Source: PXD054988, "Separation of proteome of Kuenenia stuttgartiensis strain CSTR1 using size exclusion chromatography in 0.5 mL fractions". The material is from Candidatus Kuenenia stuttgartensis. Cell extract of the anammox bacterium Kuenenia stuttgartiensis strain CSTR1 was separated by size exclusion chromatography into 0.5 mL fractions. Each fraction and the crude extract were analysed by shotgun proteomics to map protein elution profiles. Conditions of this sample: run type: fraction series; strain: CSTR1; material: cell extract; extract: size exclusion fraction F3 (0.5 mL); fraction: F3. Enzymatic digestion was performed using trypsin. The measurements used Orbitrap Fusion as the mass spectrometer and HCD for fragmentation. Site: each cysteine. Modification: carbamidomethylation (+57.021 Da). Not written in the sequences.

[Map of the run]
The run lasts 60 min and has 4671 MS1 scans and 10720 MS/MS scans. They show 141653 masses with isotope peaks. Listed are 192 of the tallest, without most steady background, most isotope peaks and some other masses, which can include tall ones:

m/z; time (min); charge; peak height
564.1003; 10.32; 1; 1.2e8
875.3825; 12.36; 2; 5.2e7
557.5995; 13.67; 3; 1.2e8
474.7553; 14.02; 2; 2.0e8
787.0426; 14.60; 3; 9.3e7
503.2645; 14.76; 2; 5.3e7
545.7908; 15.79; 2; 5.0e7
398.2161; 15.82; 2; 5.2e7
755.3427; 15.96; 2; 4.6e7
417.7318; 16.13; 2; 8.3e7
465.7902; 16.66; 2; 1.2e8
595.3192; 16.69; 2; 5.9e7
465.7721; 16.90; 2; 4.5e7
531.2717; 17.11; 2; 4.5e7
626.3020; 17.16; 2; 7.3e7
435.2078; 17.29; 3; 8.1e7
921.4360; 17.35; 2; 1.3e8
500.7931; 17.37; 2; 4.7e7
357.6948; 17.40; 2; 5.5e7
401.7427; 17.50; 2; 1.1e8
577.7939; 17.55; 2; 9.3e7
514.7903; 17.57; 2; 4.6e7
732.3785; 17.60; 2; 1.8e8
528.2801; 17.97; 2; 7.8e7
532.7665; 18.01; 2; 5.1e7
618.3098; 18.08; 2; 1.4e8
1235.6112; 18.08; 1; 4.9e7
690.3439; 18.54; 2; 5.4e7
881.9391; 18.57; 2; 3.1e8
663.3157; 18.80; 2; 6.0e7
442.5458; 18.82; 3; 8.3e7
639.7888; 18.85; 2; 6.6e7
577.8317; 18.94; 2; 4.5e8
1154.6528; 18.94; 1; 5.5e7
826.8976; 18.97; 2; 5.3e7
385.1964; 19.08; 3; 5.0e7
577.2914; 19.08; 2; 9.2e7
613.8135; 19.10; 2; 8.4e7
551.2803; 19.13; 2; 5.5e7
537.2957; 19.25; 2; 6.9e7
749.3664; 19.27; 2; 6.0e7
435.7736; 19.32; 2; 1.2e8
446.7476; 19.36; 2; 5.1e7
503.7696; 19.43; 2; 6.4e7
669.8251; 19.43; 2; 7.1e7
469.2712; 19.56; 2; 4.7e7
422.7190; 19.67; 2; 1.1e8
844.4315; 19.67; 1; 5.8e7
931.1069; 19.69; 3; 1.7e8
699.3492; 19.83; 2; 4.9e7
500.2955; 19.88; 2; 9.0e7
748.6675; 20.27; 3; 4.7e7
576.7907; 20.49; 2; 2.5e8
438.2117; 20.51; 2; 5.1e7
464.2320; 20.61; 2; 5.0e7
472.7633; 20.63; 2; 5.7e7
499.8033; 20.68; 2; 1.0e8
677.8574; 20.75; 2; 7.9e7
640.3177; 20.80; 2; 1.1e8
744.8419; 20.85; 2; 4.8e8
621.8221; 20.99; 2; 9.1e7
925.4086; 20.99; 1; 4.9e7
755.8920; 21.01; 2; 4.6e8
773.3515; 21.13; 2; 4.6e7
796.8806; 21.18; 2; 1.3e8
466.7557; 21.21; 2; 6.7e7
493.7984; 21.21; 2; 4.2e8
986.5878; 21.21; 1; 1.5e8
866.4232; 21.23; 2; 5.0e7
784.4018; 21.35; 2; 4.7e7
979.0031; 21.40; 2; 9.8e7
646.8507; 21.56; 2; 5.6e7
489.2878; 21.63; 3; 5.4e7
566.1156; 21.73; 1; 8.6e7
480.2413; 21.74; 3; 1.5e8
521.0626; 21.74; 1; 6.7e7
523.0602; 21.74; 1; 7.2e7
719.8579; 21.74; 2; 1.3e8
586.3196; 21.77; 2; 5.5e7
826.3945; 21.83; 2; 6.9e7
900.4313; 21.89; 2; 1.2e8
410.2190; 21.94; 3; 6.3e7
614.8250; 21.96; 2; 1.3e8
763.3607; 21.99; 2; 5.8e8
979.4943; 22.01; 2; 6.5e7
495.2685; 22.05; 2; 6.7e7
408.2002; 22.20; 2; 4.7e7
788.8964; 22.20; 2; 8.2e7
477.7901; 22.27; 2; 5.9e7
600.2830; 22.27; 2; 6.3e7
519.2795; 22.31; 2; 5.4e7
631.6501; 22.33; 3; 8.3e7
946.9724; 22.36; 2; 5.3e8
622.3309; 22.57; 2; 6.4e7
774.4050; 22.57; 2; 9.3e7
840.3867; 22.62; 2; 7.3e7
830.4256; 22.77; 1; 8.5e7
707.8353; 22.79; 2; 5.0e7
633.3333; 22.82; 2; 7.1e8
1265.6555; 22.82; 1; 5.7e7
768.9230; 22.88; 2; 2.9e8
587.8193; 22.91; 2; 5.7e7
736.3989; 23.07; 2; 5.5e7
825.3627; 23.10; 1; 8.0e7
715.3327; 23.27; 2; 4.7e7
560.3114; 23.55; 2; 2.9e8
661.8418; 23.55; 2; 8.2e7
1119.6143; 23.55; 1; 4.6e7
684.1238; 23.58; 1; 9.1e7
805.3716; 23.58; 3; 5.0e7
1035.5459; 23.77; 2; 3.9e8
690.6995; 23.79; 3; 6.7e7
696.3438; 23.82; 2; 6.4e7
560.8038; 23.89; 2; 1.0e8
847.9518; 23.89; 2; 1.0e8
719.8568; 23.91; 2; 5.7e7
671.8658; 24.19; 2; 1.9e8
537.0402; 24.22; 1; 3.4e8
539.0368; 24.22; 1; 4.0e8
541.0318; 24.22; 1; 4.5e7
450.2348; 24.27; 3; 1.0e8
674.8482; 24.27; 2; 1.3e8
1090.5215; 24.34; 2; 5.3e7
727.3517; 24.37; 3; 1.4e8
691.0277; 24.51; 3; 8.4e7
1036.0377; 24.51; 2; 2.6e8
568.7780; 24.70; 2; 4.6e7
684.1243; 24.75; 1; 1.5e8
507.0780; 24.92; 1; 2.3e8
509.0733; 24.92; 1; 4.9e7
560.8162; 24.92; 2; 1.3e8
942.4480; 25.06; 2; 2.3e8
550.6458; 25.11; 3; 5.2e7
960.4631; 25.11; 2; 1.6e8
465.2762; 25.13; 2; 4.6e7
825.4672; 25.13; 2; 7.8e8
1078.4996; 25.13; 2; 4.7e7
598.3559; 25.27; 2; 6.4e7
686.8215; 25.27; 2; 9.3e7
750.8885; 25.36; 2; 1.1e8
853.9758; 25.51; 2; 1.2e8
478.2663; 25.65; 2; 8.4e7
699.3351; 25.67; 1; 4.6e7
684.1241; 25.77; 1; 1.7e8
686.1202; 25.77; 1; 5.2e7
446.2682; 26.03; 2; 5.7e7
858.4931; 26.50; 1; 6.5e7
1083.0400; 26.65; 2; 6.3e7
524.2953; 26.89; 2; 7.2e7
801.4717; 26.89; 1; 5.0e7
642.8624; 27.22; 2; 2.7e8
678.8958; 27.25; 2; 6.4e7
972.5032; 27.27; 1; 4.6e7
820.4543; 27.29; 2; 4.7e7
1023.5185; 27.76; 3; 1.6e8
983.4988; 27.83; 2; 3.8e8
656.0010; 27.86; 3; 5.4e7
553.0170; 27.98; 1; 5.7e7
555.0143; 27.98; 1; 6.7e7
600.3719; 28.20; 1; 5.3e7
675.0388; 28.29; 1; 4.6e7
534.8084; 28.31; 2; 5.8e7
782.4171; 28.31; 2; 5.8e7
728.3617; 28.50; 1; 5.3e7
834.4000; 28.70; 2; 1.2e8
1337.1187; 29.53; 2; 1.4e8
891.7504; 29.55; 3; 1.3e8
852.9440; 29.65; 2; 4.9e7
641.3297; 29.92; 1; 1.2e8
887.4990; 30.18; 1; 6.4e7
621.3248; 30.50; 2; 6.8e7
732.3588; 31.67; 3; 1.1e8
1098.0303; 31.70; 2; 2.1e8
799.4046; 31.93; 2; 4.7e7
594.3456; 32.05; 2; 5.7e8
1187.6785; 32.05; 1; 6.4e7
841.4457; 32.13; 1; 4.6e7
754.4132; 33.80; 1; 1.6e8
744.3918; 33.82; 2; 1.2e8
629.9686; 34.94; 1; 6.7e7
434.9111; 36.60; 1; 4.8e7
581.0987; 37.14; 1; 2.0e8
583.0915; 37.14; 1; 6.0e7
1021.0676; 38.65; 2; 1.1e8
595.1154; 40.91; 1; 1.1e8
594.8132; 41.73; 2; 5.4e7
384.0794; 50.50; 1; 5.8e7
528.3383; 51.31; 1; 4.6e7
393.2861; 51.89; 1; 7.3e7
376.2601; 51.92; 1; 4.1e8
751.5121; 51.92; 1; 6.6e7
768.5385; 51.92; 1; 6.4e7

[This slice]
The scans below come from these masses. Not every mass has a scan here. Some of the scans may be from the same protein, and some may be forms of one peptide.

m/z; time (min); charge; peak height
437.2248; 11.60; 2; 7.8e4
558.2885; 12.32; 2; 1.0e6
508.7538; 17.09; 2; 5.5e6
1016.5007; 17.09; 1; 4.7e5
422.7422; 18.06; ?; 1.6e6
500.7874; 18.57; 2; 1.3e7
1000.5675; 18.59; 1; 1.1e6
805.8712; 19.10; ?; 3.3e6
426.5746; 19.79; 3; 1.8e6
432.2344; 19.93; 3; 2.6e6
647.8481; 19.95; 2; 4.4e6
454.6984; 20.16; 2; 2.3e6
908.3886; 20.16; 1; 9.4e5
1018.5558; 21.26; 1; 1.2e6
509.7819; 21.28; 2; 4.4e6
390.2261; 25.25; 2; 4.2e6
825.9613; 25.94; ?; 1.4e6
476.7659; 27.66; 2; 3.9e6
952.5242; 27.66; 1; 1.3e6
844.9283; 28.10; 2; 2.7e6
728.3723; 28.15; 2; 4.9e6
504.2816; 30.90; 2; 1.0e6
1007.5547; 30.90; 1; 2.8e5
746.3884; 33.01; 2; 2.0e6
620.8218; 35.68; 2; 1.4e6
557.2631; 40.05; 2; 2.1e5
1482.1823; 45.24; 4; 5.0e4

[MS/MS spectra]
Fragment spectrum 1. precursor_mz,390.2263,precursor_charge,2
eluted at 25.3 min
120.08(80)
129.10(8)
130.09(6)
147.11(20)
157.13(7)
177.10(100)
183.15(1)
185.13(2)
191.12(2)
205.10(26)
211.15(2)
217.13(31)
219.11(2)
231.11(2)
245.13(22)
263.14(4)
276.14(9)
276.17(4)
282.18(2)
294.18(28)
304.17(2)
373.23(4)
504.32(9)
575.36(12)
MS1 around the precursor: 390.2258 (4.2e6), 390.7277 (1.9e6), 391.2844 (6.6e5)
Peaks accounted for:
y1 +K: 147.11
y2 +F: 294.18
y4 +IP: 504.32
y5 +A: 575.36
b2 +GF: 205.10
b3 +A: 276.14
y1-H2O: 129.10
y1-NH3: 130.09
y2-H2O: 276.17
y3-H2O: 373.23
a2: 177.10
internal AI-CO: 157.13
internal IP-CO: 183.15
internal AI: 185.13
internal FA-CO: 191.12
internal IP: 211.15
internal PF-CO: 217.13
internal FA: 219.11
internal PF: 245.13
internal AIP: 282.18
imm. F: 120.08
Candidate peptides: {"GFAIPFK": "60%", "something else": "40%"}

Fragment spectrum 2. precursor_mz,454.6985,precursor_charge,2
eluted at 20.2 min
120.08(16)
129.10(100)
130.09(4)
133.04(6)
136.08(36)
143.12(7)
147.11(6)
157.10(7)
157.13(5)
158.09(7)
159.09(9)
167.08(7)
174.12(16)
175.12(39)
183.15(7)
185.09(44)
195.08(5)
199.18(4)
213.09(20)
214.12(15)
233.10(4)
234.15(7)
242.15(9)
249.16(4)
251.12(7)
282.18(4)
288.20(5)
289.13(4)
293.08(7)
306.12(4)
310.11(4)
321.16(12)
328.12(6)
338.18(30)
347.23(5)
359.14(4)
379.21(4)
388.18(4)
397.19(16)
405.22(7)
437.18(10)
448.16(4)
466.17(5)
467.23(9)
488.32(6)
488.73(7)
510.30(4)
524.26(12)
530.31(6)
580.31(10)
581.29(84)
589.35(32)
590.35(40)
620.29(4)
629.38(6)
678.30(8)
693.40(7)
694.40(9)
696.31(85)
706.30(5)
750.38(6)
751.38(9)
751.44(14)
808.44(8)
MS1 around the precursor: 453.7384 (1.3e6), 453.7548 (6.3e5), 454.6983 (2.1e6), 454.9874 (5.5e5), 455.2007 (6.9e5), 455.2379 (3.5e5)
Peaks accounted for:
y1 +R: 175.12
y2 +Y: 338.18
y3 +W: 524.26
y4 +G: 581.29
y5 +D: 696.31
y6(2+) +P: 397.19
b2 +DP: 213.09
b3 +D: 328.12
y1-NH3: 158.09
y2-NH3: 321.16
y5-H2O: 678.30
y6-H2O(2+): 388.18
b2-H2O: 195.08
b3-H2O: 310.11
a2: 185.09
internal DGW: 359.14
imm. Y: 136.08
imm. W: 159.09
Candidate peptides: {"DPDGWYR": "99%"}

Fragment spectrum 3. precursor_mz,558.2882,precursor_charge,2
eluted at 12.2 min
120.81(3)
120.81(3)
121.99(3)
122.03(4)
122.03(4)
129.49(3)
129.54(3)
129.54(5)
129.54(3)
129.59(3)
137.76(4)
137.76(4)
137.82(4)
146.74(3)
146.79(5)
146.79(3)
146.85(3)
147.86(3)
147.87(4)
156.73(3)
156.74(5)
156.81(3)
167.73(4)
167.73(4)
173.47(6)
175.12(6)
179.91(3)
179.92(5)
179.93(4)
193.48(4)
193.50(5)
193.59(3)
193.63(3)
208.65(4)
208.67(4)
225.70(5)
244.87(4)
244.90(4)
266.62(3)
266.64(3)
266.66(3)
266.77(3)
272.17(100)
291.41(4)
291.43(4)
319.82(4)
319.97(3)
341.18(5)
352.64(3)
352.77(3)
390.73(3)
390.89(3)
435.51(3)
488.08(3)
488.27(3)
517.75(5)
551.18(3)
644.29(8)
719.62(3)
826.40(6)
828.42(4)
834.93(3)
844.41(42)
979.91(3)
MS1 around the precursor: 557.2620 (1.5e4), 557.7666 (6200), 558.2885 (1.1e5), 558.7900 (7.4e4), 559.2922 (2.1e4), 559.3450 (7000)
Peaks accounted for: -
Candidate peptides: no peptide assigned

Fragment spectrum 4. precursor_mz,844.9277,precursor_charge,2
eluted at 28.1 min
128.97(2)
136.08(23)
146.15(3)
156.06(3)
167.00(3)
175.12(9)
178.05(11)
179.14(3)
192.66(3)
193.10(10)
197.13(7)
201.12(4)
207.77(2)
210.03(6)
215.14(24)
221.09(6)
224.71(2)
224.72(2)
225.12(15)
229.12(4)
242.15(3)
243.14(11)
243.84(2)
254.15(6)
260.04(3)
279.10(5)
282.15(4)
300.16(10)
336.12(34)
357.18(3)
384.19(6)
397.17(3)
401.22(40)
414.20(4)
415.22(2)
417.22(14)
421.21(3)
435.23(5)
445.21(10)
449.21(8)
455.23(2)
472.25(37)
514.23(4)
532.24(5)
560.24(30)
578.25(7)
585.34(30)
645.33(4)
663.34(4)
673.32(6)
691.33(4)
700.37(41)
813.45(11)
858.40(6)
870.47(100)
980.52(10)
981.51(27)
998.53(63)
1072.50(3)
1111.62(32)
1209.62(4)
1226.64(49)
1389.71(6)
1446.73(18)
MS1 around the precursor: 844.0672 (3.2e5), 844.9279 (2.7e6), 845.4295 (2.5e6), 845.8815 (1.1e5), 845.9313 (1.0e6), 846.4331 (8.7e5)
Peaks accounted for:
y1 +R: 175.12
y3 +PE: 401.22
y4 +A: 472.25
y5 +I: 585.34
y6 +D: 700.37
y7 +I: 813.45
y8 +G: 870.47
y9 +Q: 998.53
y10 +I: 1111.62
y11 +D: 1226.64
y12 +Y: 1389.71
y13 +G: 1446.73
b2 +EL: 243.14
b3 +G: 300.16
b5 +YD: 578.25
b6 +I: 691.33
y3-NH3: 384.19
y4-NH3: 455.23
y9-H2O: 980.52
y9-NH3: 981.51
y11-NH3: 1209.62
b2-H2O: 225.12
b3-H2O: 282.15
b4-H2O: 445.21
b5-H2O: 560.24
b6-H2O: 673.32
b8-H2O: 858.40
a2: 215.14
a6: 663.34
internal GY-CO: 193.10
internal DI-CO: 201.12
internal GY: 221.09
internal DI: 229.12
internal IQ: 242.15
internal YD: 279.10
internal GYD: 336.12
internal DIQ: 357.18
internal DIQG: 414.20
internal LGYD: 449.21
imm. Y: 136.08
Candidate peptides: {"ELGYDIQGIDIAPER": "99%"}

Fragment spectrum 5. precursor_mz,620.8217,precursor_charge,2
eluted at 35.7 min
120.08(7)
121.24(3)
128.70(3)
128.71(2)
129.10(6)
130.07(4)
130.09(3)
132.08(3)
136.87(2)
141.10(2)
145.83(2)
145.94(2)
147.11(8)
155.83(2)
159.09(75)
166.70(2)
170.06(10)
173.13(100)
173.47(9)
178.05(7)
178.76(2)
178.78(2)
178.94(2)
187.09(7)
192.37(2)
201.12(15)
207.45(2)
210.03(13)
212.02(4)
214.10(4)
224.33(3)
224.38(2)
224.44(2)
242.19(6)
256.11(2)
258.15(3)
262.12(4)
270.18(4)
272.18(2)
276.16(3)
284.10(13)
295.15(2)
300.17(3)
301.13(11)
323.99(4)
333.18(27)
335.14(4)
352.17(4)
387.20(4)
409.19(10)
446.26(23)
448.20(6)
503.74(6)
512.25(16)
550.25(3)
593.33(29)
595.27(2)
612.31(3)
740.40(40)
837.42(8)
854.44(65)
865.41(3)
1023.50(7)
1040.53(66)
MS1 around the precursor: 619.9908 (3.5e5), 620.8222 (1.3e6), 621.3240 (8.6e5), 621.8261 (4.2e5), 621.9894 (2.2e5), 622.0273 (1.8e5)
Peaks accounted for:
y1 +K: 147.11
y2 +E: 276.16
y3 +G: 333.18
y4 +L: 446.26
y5 +F: 593.33
y6 +F: 740.40
y7 +N: 854.44
y8 +W: 1040.53
b2 +SL: 201.12
b3 +W: 387.20
y1-H2O: 129.10
y1-NH3: 130.09
y2-H2O: 258.15
y7-NH3: 837.42
y8-NH3: 1023.50
y8-NH3(2+): 512.25
a2: 173.13
precursor-NH3(2+): 612.31
internal NF: 262.12
internal LW-CO: 272.18
internal FF: 295.15
internal LW: 300.17
internal WN: 301.13
internal NFF: 409.19
internal WNF: 448.20
internal WNFF: 595.27
imm. F: 120.08
imm. W: 159.09
Candidate peptides: {"SLWNFFLGEK": "99%"}

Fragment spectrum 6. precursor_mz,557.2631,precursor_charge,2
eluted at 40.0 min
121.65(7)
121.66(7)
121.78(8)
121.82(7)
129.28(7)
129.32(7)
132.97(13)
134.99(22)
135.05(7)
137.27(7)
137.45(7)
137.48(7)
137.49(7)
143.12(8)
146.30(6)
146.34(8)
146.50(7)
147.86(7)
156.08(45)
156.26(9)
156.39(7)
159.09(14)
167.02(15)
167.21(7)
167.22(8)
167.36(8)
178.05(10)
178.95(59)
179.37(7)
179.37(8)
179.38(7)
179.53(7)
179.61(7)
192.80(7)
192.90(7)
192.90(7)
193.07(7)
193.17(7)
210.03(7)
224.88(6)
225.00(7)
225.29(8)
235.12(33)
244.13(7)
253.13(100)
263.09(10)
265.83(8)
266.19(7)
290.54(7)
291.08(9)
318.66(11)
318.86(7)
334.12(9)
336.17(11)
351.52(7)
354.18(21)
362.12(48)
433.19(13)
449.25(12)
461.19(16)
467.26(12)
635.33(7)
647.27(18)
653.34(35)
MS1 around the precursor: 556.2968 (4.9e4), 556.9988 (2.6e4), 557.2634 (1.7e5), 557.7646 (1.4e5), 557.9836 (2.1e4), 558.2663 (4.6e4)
Peaks accounted for: -
Candidate peptides: no confident match

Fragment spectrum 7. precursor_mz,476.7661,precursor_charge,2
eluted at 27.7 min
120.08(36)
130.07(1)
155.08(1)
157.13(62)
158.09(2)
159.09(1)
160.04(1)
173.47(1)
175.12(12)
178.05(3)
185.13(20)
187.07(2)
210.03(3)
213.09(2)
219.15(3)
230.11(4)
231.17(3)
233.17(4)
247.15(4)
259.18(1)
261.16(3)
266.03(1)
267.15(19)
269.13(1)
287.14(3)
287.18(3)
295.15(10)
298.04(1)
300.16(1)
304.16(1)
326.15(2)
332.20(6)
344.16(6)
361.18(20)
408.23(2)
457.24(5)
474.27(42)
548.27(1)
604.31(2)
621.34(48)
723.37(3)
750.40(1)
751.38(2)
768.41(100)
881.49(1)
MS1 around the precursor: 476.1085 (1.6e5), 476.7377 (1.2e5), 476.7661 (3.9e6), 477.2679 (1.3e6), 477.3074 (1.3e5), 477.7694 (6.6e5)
Peaks accounted for:
y1 +R: 175.12
y2 +E: 304.16
y3 +G: 361.18
y4 +L: 474.27
y5 +F: 621.34
y6 +F: 768.41
y7 +I: 881.49
b2 +AI: 185.13
b3 +F: 332.20
y1-NH3: 158.09
y2-NH3: 287.14
y3-NH3: 344.16
y4-NH3: 457.24
y5-NH3: 604.31
y6-H2O: 750.40
y6-NH3: 751.38
a2: 157.13
internal GE: 187.07
internal IF-CO: 233.17
internal IF: 261.16
internal FF-CO: 267.15
internal FF: 295.15
internal LGE: 300.16
internal IFF: 408.23
imm. F: 120.08
Candidate peptides: {"AIFFLGER": "99%"}

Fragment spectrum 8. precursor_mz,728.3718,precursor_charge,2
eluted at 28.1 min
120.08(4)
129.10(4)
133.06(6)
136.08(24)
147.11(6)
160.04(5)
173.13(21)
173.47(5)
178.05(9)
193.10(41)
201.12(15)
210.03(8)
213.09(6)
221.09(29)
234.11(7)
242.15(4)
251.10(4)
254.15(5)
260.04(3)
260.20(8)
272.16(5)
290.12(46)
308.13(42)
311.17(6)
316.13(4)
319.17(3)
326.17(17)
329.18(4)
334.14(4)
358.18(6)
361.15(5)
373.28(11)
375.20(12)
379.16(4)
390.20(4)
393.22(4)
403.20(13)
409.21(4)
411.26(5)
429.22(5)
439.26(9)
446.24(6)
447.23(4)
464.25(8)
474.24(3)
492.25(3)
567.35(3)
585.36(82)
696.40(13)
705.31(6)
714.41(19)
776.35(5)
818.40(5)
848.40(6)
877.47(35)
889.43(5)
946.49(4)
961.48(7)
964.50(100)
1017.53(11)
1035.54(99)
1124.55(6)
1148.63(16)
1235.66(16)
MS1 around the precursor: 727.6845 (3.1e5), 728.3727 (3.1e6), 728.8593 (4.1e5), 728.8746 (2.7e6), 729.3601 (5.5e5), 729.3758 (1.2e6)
Peaks accounted for:
y1 +K: 147.11
y2 +L: 260.20
y3 +L: 373.28
y5 +PD: 585.36
y6 +E: 714.41
y7 +Y: 877.47
y8 +S: 964.50
y9 +A: 1035.54
y10 +L: 1148.63
y11 +S: 1235.66
b2 +GY: 221.09
b3 +S: 308.13
b5 +LA: 492.25
y1-H2O: 129.10
y5-H2O: 567.35
y6-H2O: 696.40
y8-H2O: 946.49
y9-H2O: 1017.53
b3-H2O: 290.12
b4-H2O: 403.20
b5-H2O: 474.24
a2: 193.10
a5: 464.25
internal SL-CO: 173.13
internal SL: 201.12
internal PD: 213.09
internal YS: 251.10
internal SLA-H2O: 254.15
internal SLA: 272.16
internal PDL: 326.17
internal PDLL: 439.26
imm. Y: 136.08
Candidate peptides: {"GYSLASYEPDLLK": "99%"}

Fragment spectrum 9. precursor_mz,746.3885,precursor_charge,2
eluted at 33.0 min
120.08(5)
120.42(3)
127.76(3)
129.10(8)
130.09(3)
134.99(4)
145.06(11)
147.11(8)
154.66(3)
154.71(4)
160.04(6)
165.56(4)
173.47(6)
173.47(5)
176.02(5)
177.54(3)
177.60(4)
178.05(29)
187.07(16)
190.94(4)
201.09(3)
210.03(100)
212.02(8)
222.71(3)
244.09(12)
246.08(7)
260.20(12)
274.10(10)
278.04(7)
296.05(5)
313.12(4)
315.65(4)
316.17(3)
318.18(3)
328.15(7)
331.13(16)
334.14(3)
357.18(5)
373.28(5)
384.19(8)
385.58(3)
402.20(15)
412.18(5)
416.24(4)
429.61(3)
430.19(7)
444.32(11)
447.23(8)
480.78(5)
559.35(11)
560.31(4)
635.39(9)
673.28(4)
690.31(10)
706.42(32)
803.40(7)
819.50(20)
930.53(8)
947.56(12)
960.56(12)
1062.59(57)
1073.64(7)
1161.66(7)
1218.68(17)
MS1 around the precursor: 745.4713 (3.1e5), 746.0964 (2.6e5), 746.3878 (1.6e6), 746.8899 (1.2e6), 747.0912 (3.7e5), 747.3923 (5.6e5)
Peaks accounted for:
y1 +K: 147.11
y2 +I: 260.20
y3 +I: 373.28
y4 +A: 444.32
y5 +D: 559.35
y6 +F: 706.42
y7 +I: 819.50
y8 +Q: 947.56
y9 +D: 1062.59
y10 +V: 1161.66
y11 +G: 1218.68
b2 +SG: 145.06
b3 +E: 274.10
b4 +G: 331.13
b5 +V: 430.19
b7 +DQ: 673.28
y1-H2O: 129.10
y1-NH3: 130.09
y8-NH3: 930.53
b4-H2O: 313.12
b5-H2O: 412.18
a5: 402.20
internal GE: 187.07
internal DQ: 244.09
internal FDA: 334.14
internal DQI: 357.18
internal IFDA: 447.23
imm. F: 120.08
Candidate peptides: {"SGEGVDQIFDAIIK": "99%"}

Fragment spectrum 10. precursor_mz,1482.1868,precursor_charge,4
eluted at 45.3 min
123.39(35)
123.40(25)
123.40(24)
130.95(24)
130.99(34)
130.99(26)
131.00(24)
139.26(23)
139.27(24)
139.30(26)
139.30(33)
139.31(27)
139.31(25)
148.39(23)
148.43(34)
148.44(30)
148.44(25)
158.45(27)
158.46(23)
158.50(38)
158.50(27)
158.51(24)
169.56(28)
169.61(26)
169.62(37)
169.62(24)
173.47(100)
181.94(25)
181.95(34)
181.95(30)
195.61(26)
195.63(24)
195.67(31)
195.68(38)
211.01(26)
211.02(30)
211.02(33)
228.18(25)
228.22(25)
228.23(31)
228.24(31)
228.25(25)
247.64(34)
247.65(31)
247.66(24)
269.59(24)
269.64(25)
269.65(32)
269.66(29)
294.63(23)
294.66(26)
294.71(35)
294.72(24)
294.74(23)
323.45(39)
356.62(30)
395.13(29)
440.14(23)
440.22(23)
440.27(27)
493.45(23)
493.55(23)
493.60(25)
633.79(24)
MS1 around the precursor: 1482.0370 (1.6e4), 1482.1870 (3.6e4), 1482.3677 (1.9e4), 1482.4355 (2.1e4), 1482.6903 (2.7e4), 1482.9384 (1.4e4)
Peaks accounted for: -
Candidate peptides: unidentified

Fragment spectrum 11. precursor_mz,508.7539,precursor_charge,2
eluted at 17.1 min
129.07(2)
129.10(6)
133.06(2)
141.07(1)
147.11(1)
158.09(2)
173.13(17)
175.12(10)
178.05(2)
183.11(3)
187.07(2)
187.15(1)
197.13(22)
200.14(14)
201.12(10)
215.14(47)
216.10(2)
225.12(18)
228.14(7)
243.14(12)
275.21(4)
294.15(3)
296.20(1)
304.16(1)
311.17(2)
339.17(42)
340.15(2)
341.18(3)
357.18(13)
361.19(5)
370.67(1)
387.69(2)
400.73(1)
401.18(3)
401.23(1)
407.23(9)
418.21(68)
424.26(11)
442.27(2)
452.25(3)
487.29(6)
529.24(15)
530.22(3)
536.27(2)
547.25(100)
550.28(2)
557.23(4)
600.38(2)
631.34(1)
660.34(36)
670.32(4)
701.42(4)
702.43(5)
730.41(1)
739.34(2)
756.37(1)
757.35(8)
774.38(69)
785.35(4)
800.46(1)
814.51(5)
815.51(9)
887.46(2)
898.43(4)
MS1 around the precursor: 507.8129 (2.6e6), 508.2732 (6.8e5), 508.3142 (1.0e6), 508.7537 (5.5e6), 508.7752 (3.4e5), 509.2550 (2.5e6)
Peaks accounted for:
y1 +R: 175.12
y2 +E: 304.16
y3 +G: 361.19
y4 +G: 418.21
y5 +E: 547.25
y6 +I: 660.34
y7 +N: 774.38
y7(2+): 387.69
y8 +L: 887.46
b2 +EL: 243.14
b3 +N: 357.18
y1-NH3: 158.09
y4-NH3: 401.18
y5-H2O: 529.24
y5-NH3: 530.22
y7-H2O: 756.37
y7-NH3: 757.35
b2-H2O: 225.12
b3-H2O: 339.17
b3-NH3: 340.15
b4-H2O: 452.25
a2: 215.14
internal EG: 187.07
internal LN-CO: 200.14
internal LN: 228.14
Candidate peptides: {"ELNIEGGER": "99%"}
Apparently also in the isolation window: TVITLPDKK (2+), giving y1 147.11, b2 201.12, y2 275.21, y4 487.29, y5 600.38, y6 701.42, y7 814.51

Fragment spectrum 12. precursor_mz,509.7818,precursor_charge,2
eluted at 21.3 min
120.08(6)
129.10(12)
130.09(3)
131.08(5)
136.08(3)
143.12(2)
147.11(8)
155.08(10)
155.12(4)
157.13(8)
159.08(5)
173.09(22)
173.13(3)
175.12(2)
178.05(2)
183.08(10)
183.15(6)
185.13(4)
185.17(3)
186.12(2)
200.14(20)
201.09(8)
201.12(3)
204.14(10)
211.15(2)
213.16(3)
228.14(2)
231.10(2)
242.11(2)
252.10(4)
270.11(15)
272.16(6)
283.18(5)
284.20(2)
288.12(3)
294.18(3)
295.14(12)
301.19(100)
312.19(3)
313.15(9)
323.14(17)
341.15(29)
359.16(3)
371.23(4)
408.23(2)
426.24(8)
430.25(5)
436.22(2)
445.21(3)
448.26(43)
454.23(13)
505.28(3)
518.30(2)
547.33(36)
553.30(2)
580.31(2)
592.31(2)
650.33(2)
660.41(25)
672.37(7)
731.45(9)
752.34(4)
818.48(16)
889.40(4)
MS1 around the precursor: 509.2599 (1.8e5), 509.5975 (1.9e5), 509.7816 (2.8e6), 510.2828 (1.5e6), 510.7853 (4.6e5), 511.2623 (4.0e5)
Peaks accounted for:
y1 +K: 147.11
y2 +G: 204.14
y3 +P: 301.19
y4 +F: 448.26
y5 +V: 547.33
y6 +I: 660.41
y7 +A: 731.45
y8 +S: 818.48
b2 +EA: 201.09
b3 +S: 288.12
b4 +A: 359.16
y1-H2O: 129.10
y1-NH3: 130.09
y2-H2O: 186.12
y3-H2O: 283.18
y4-H2O: 430.25
b2-H2O: 183.08
b3-H2O: 270.11
b4-H2O: 341.15
b5-H2O: 454.23
b6-H2O: 553.30
a2: 173.09
internal AS-CO: 131.08
internal PG: 155.08
internal AI-CO: 157.13
internal AS: 159.08
internal AI: 185.13
internal IV-CO: 185.17
internal IV: 213.16
internal SAI: 272.16
internal AIV: 284.20
internal SAIV: 371.23
imm. F: 120.08
Candidate peptides: {"EASAIVFPGK": "99%"}

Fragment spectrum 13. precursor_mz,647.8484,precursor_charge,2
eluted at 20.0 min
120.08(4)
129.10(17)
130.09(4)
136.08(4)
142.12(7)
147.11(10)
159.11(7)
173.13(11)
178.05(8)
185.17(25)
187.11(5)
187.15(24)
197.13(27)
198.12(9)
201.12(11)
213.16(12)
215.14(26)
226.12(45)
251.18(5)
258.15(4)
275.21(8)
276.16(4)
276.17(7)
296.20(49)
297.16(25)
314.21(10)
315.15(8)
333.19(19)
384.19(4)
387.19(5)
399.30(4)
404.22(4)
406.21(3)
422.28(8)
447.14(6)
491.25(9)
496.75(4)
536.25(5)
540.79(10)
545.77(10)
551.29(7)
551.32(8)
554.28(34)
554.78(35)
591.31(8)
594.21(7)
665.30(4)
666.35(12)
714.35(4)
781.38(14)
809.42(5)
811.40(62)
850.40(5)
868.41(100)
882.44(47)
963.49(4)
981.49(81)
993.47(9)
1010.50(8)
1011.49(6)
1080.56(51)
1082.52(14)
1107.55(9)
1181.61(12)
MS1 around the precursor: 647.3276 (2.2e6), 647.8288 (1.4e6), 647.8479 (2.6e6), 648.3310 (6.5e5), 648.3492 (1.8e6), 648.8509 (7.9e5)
Peaks accounted for:
y1 +K: 147.11
y2 +K: 275.21
y3 +F: 422.28
y4 +E: 551.32
y5 +D: 666.35
y6 +D: 781.38
y7 +S: 868.41
y8 +I: 981.49
y8(2+): 491.25
y9 +V: 1080.56
y9(2+): 540.79
y10 +T: 1181.61
y10(2+): 591.31
b2 +LT: 215.14
b3 +V: 314.21
y1-H2O: 129.10
y1-NH3: 130.09
y7-H2O: 850.40
y8-H2O: 963.49
b2-H2O: 197.13
b3-H2O: 296.20
a2: 187.15
internal TV-CO: 173.13
internal VI-CO: 185.17
internal TV: 201.12
internal VI: 213.16
internal FK: 276.17
internal SDDE: 447.14
imm. F: 120.08
Candidate peptides: {"LTVISDDEFKK": "99%"}

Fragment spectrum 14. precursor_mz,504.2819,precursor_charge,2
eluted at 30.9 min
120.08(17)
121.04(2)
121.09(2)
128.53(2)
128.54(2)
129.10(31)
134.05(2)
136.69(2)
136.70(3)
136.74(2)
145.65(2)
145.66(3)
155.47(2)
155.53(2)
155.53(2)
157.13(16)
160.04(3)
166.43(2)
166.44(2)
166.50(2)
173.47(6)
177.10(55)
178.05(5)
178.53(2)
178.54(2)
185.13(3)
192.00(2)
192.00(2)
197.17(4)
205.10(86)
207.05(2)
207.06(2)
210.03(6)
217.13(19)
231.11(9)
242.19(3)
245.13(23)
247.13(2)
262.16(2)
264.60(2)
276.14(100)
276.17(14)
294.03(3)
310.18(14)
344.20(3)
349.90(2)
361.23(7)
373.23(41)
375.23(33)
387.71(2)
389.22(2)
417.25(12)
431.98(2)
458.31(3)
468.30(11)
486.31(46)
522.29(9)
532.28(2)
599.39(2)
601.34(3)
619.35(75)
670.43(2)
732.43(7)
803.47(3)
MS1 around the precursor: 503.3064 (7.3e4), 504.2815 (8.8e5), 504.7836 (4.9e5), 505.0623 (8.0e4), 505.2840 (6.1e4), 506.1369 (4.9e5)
Peaks accounted for:
y1 +D: 134.05
y2 +L: 247.13
y3 +K: 375.23
y4 +F: 522.29
y5 +P: 619.35
y5(2+): 310.18
y6 +I: 732.43
y7 +A: 803.47
b2 +GF: 205.10
b3 +A: 276.14
b4 +I: 389.22
y5-H2O: 601.34
a2: 177.10
a4: 361.23
internal AI-CO: 157.13
internal AI: 185.13
internal PF-CO: 217.13
internal KL: 242.19
internal PF: 245.13
internal FK: 276.17
internal PFK: 373.23
internal IPFK: 486.31
imm. F: 120.08
Candidate peptides: {"GFAIPFKLD": "99%"}

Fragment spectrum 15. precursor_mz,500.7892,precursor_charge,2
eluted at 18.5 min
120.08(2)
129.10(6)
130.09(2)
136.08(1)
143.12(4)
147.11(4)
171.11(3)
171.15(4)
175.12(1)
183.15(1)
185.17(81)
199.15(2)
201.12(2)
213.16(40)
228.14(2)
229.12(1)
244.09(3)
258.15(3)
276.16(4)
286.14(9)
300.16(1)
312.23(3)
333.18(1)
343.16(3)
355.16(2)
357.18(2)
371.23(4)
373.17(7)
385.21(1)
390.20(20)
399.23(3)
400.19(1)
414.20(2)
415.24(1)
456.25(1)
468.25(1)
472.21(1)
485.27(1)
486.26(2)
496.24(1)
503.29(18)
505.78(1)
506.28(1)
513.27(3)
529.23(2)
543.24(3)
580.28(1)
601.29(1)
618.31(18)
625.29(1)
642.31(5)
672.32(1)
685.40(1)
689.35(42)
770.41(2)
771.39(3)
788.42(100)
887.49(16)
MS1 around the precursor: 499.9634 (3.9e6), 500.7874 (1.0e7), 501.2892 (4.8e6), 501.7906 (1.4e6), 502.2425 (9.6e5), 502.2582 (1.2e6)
Peaks accounted for:
y1 +K: 147.11
y2 +E: 276.16
y3 +N: 390.20
y4 +I: 503.29
y5 +D: 618.31
y6 +A: 689.35
y7 +V: 788.42
y8 +V: 887.49
b2 +IV: 213.16
b3 +V: 312.23
y1-H2O: 129.10
y1-NH3: 130.09
y2-H2O: 258.15
y3-NH3: 373.17
y4-H2O: 485.27
y4-NH3: 486.26
y5-NH3: 601.29
y6-NH3: 672.32
y7-H2O: 770.41
y7-NH3: 771.39
a2: 185.17
internal VA-CO: 143.12
internal VA: 171.11
internal VV-CO: 171.15
internal VV: 199.15
internal DI-CO: 201.12
internal IN: 228.14
internal DI: 229.12
internal NE: 244.09
internal VAD: 286.14
internal ADI: 300.16
internal DIN: 343.16
internal INE: 357.18
internal VVAD: 385.21
internal VADI: 399.23
internal ADIN: 414.20
internal DINE: 472.21
Candidate peptides: {"IVVADINEK": "99%"}

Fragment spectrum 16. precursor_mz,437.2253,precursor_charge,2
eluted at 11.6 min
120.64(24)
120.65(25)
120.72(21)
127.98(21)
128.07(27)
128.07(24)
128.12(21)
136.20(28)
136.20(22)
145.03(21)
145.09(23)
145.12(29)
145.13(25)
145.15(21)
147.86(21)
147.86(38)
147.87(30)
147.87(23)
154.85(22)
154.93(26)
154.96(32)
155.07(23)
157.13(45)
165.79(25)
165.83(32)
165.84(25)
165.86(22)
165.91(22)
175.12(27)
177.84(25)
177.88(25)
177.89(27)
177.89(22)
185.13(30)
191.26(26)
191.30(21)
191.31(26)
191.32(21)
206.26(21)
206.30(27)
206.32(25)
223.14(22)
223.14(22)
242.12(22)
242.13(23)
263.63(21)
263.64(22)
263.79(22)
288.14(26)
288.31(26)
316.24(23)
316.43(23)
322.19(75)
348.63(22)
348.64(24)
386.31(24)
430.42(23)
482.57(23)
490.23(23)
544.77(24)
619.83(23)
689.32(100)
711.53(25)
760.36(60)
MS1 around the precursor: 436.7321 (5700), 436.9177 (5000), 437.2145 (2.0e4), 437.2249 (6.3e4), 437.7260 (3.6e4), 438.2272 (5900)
Peaks accounted for:
y1 +R: 175.12
y4 +DEA: 490.23
y6 +AQ: 689.32
y7 +A: 760.36
b2 +IA: 185.13
a2: 157.13
Candidate peptides: {"IAAQDEAR": "95%"}

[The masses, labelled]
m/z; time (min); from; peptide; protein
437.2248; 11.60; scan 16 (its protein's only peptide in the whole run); IAAQDEAR; HD-GYP domain-containing protein (Q1PXM8) (rests on one peptide)
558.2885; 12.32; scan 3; not assigned; -
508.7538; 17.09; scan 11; ELNIEGGER; NqrF
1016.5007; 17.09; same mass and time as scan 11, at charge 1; ELNIEGGER; NqrF
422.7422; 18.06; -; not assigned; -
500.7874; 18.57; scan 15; IVVADINEK; VWFA domain-containing protein (Q1PXY1)
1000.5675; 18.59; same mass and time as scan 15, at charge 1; IVVADINEK; VWFA domain-containing protein (Q1PXY1)
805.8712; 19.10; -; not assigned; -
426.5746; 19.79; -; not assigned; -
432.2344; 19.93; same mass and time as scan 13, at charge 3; LTVISDDEFKK; NqrF
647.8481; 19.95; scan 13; LTVISDDEFKK; NqrF
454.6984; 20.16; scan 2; DPDGWYR; VWFA domain-containing protein (Q1PXY1)
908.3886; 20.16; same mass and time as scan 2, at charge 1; DPDGWYR; VWFA domain-containing protein (Q1PXY1)
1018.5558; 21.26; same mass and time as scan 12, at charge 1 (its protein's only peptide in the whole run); EASAIVFPGK; Zinc ribbon domain-containing protein (Q1PXU9) (rests on one peptide)
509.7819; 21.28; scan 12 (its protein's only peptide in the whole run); EASAIVFPGK; Zinc ribbon domain-containing protein (Q1PXU9) (rests on one peptide)
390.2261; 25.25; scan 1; GFAIPFK (uncertain); VWFA domain-containing protein (Q1PXY1), if the peptide is right
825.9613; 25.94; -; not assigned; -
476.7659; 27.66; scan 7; AIFFLGER; NqrF
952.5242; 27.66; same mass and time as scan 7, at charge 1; AIFFLGER; NqrF
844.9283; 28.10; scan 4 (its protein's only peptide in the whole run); ELGYDIQGIDIAPER; Methyltransferase type 11 domain-containing protein (A0A6G7GTD7) (rests on one peptide)
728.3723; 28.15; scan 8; GYSLASYEPDLLK; NqrF
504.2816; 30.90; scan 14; GFAIPFKLD; VWFA domain-containing protein (Q1PXY1)
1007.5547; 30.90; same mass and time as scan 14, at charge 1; GFAIPFKLD; VWFA domain-containing protein (Q1PXY1)
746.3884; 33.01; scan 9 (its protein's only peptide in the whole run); SGEGVDQIFDAIIK; lepA (rests on one peptide)
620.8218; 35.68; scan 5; SLWNFFLGEK; NqrF
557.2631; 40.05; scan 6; not assigned; -
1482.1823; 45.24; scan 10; not assigned; -

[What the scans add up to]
- Scans 2, 14 and 15: 3 peptides of VWFA domain-containing protein (KsCSTR_03400, Q1PXY1, Kuenenia stuttgartiensis). These scans cover residues 618-624 and 648-665 of its 701 residues. Scan 1 may belong here too.
- Scans 5, 7, 8, 11 and 13: 5 peptides of Putative Na(+)-translocating NADH-quinone reductase subunit F (NqrF, Q1Q254, Kuenenia stuttgartiensis). These scans cover residues 38-57, 224-236, 271-280 and 327-334 of its 545 residues.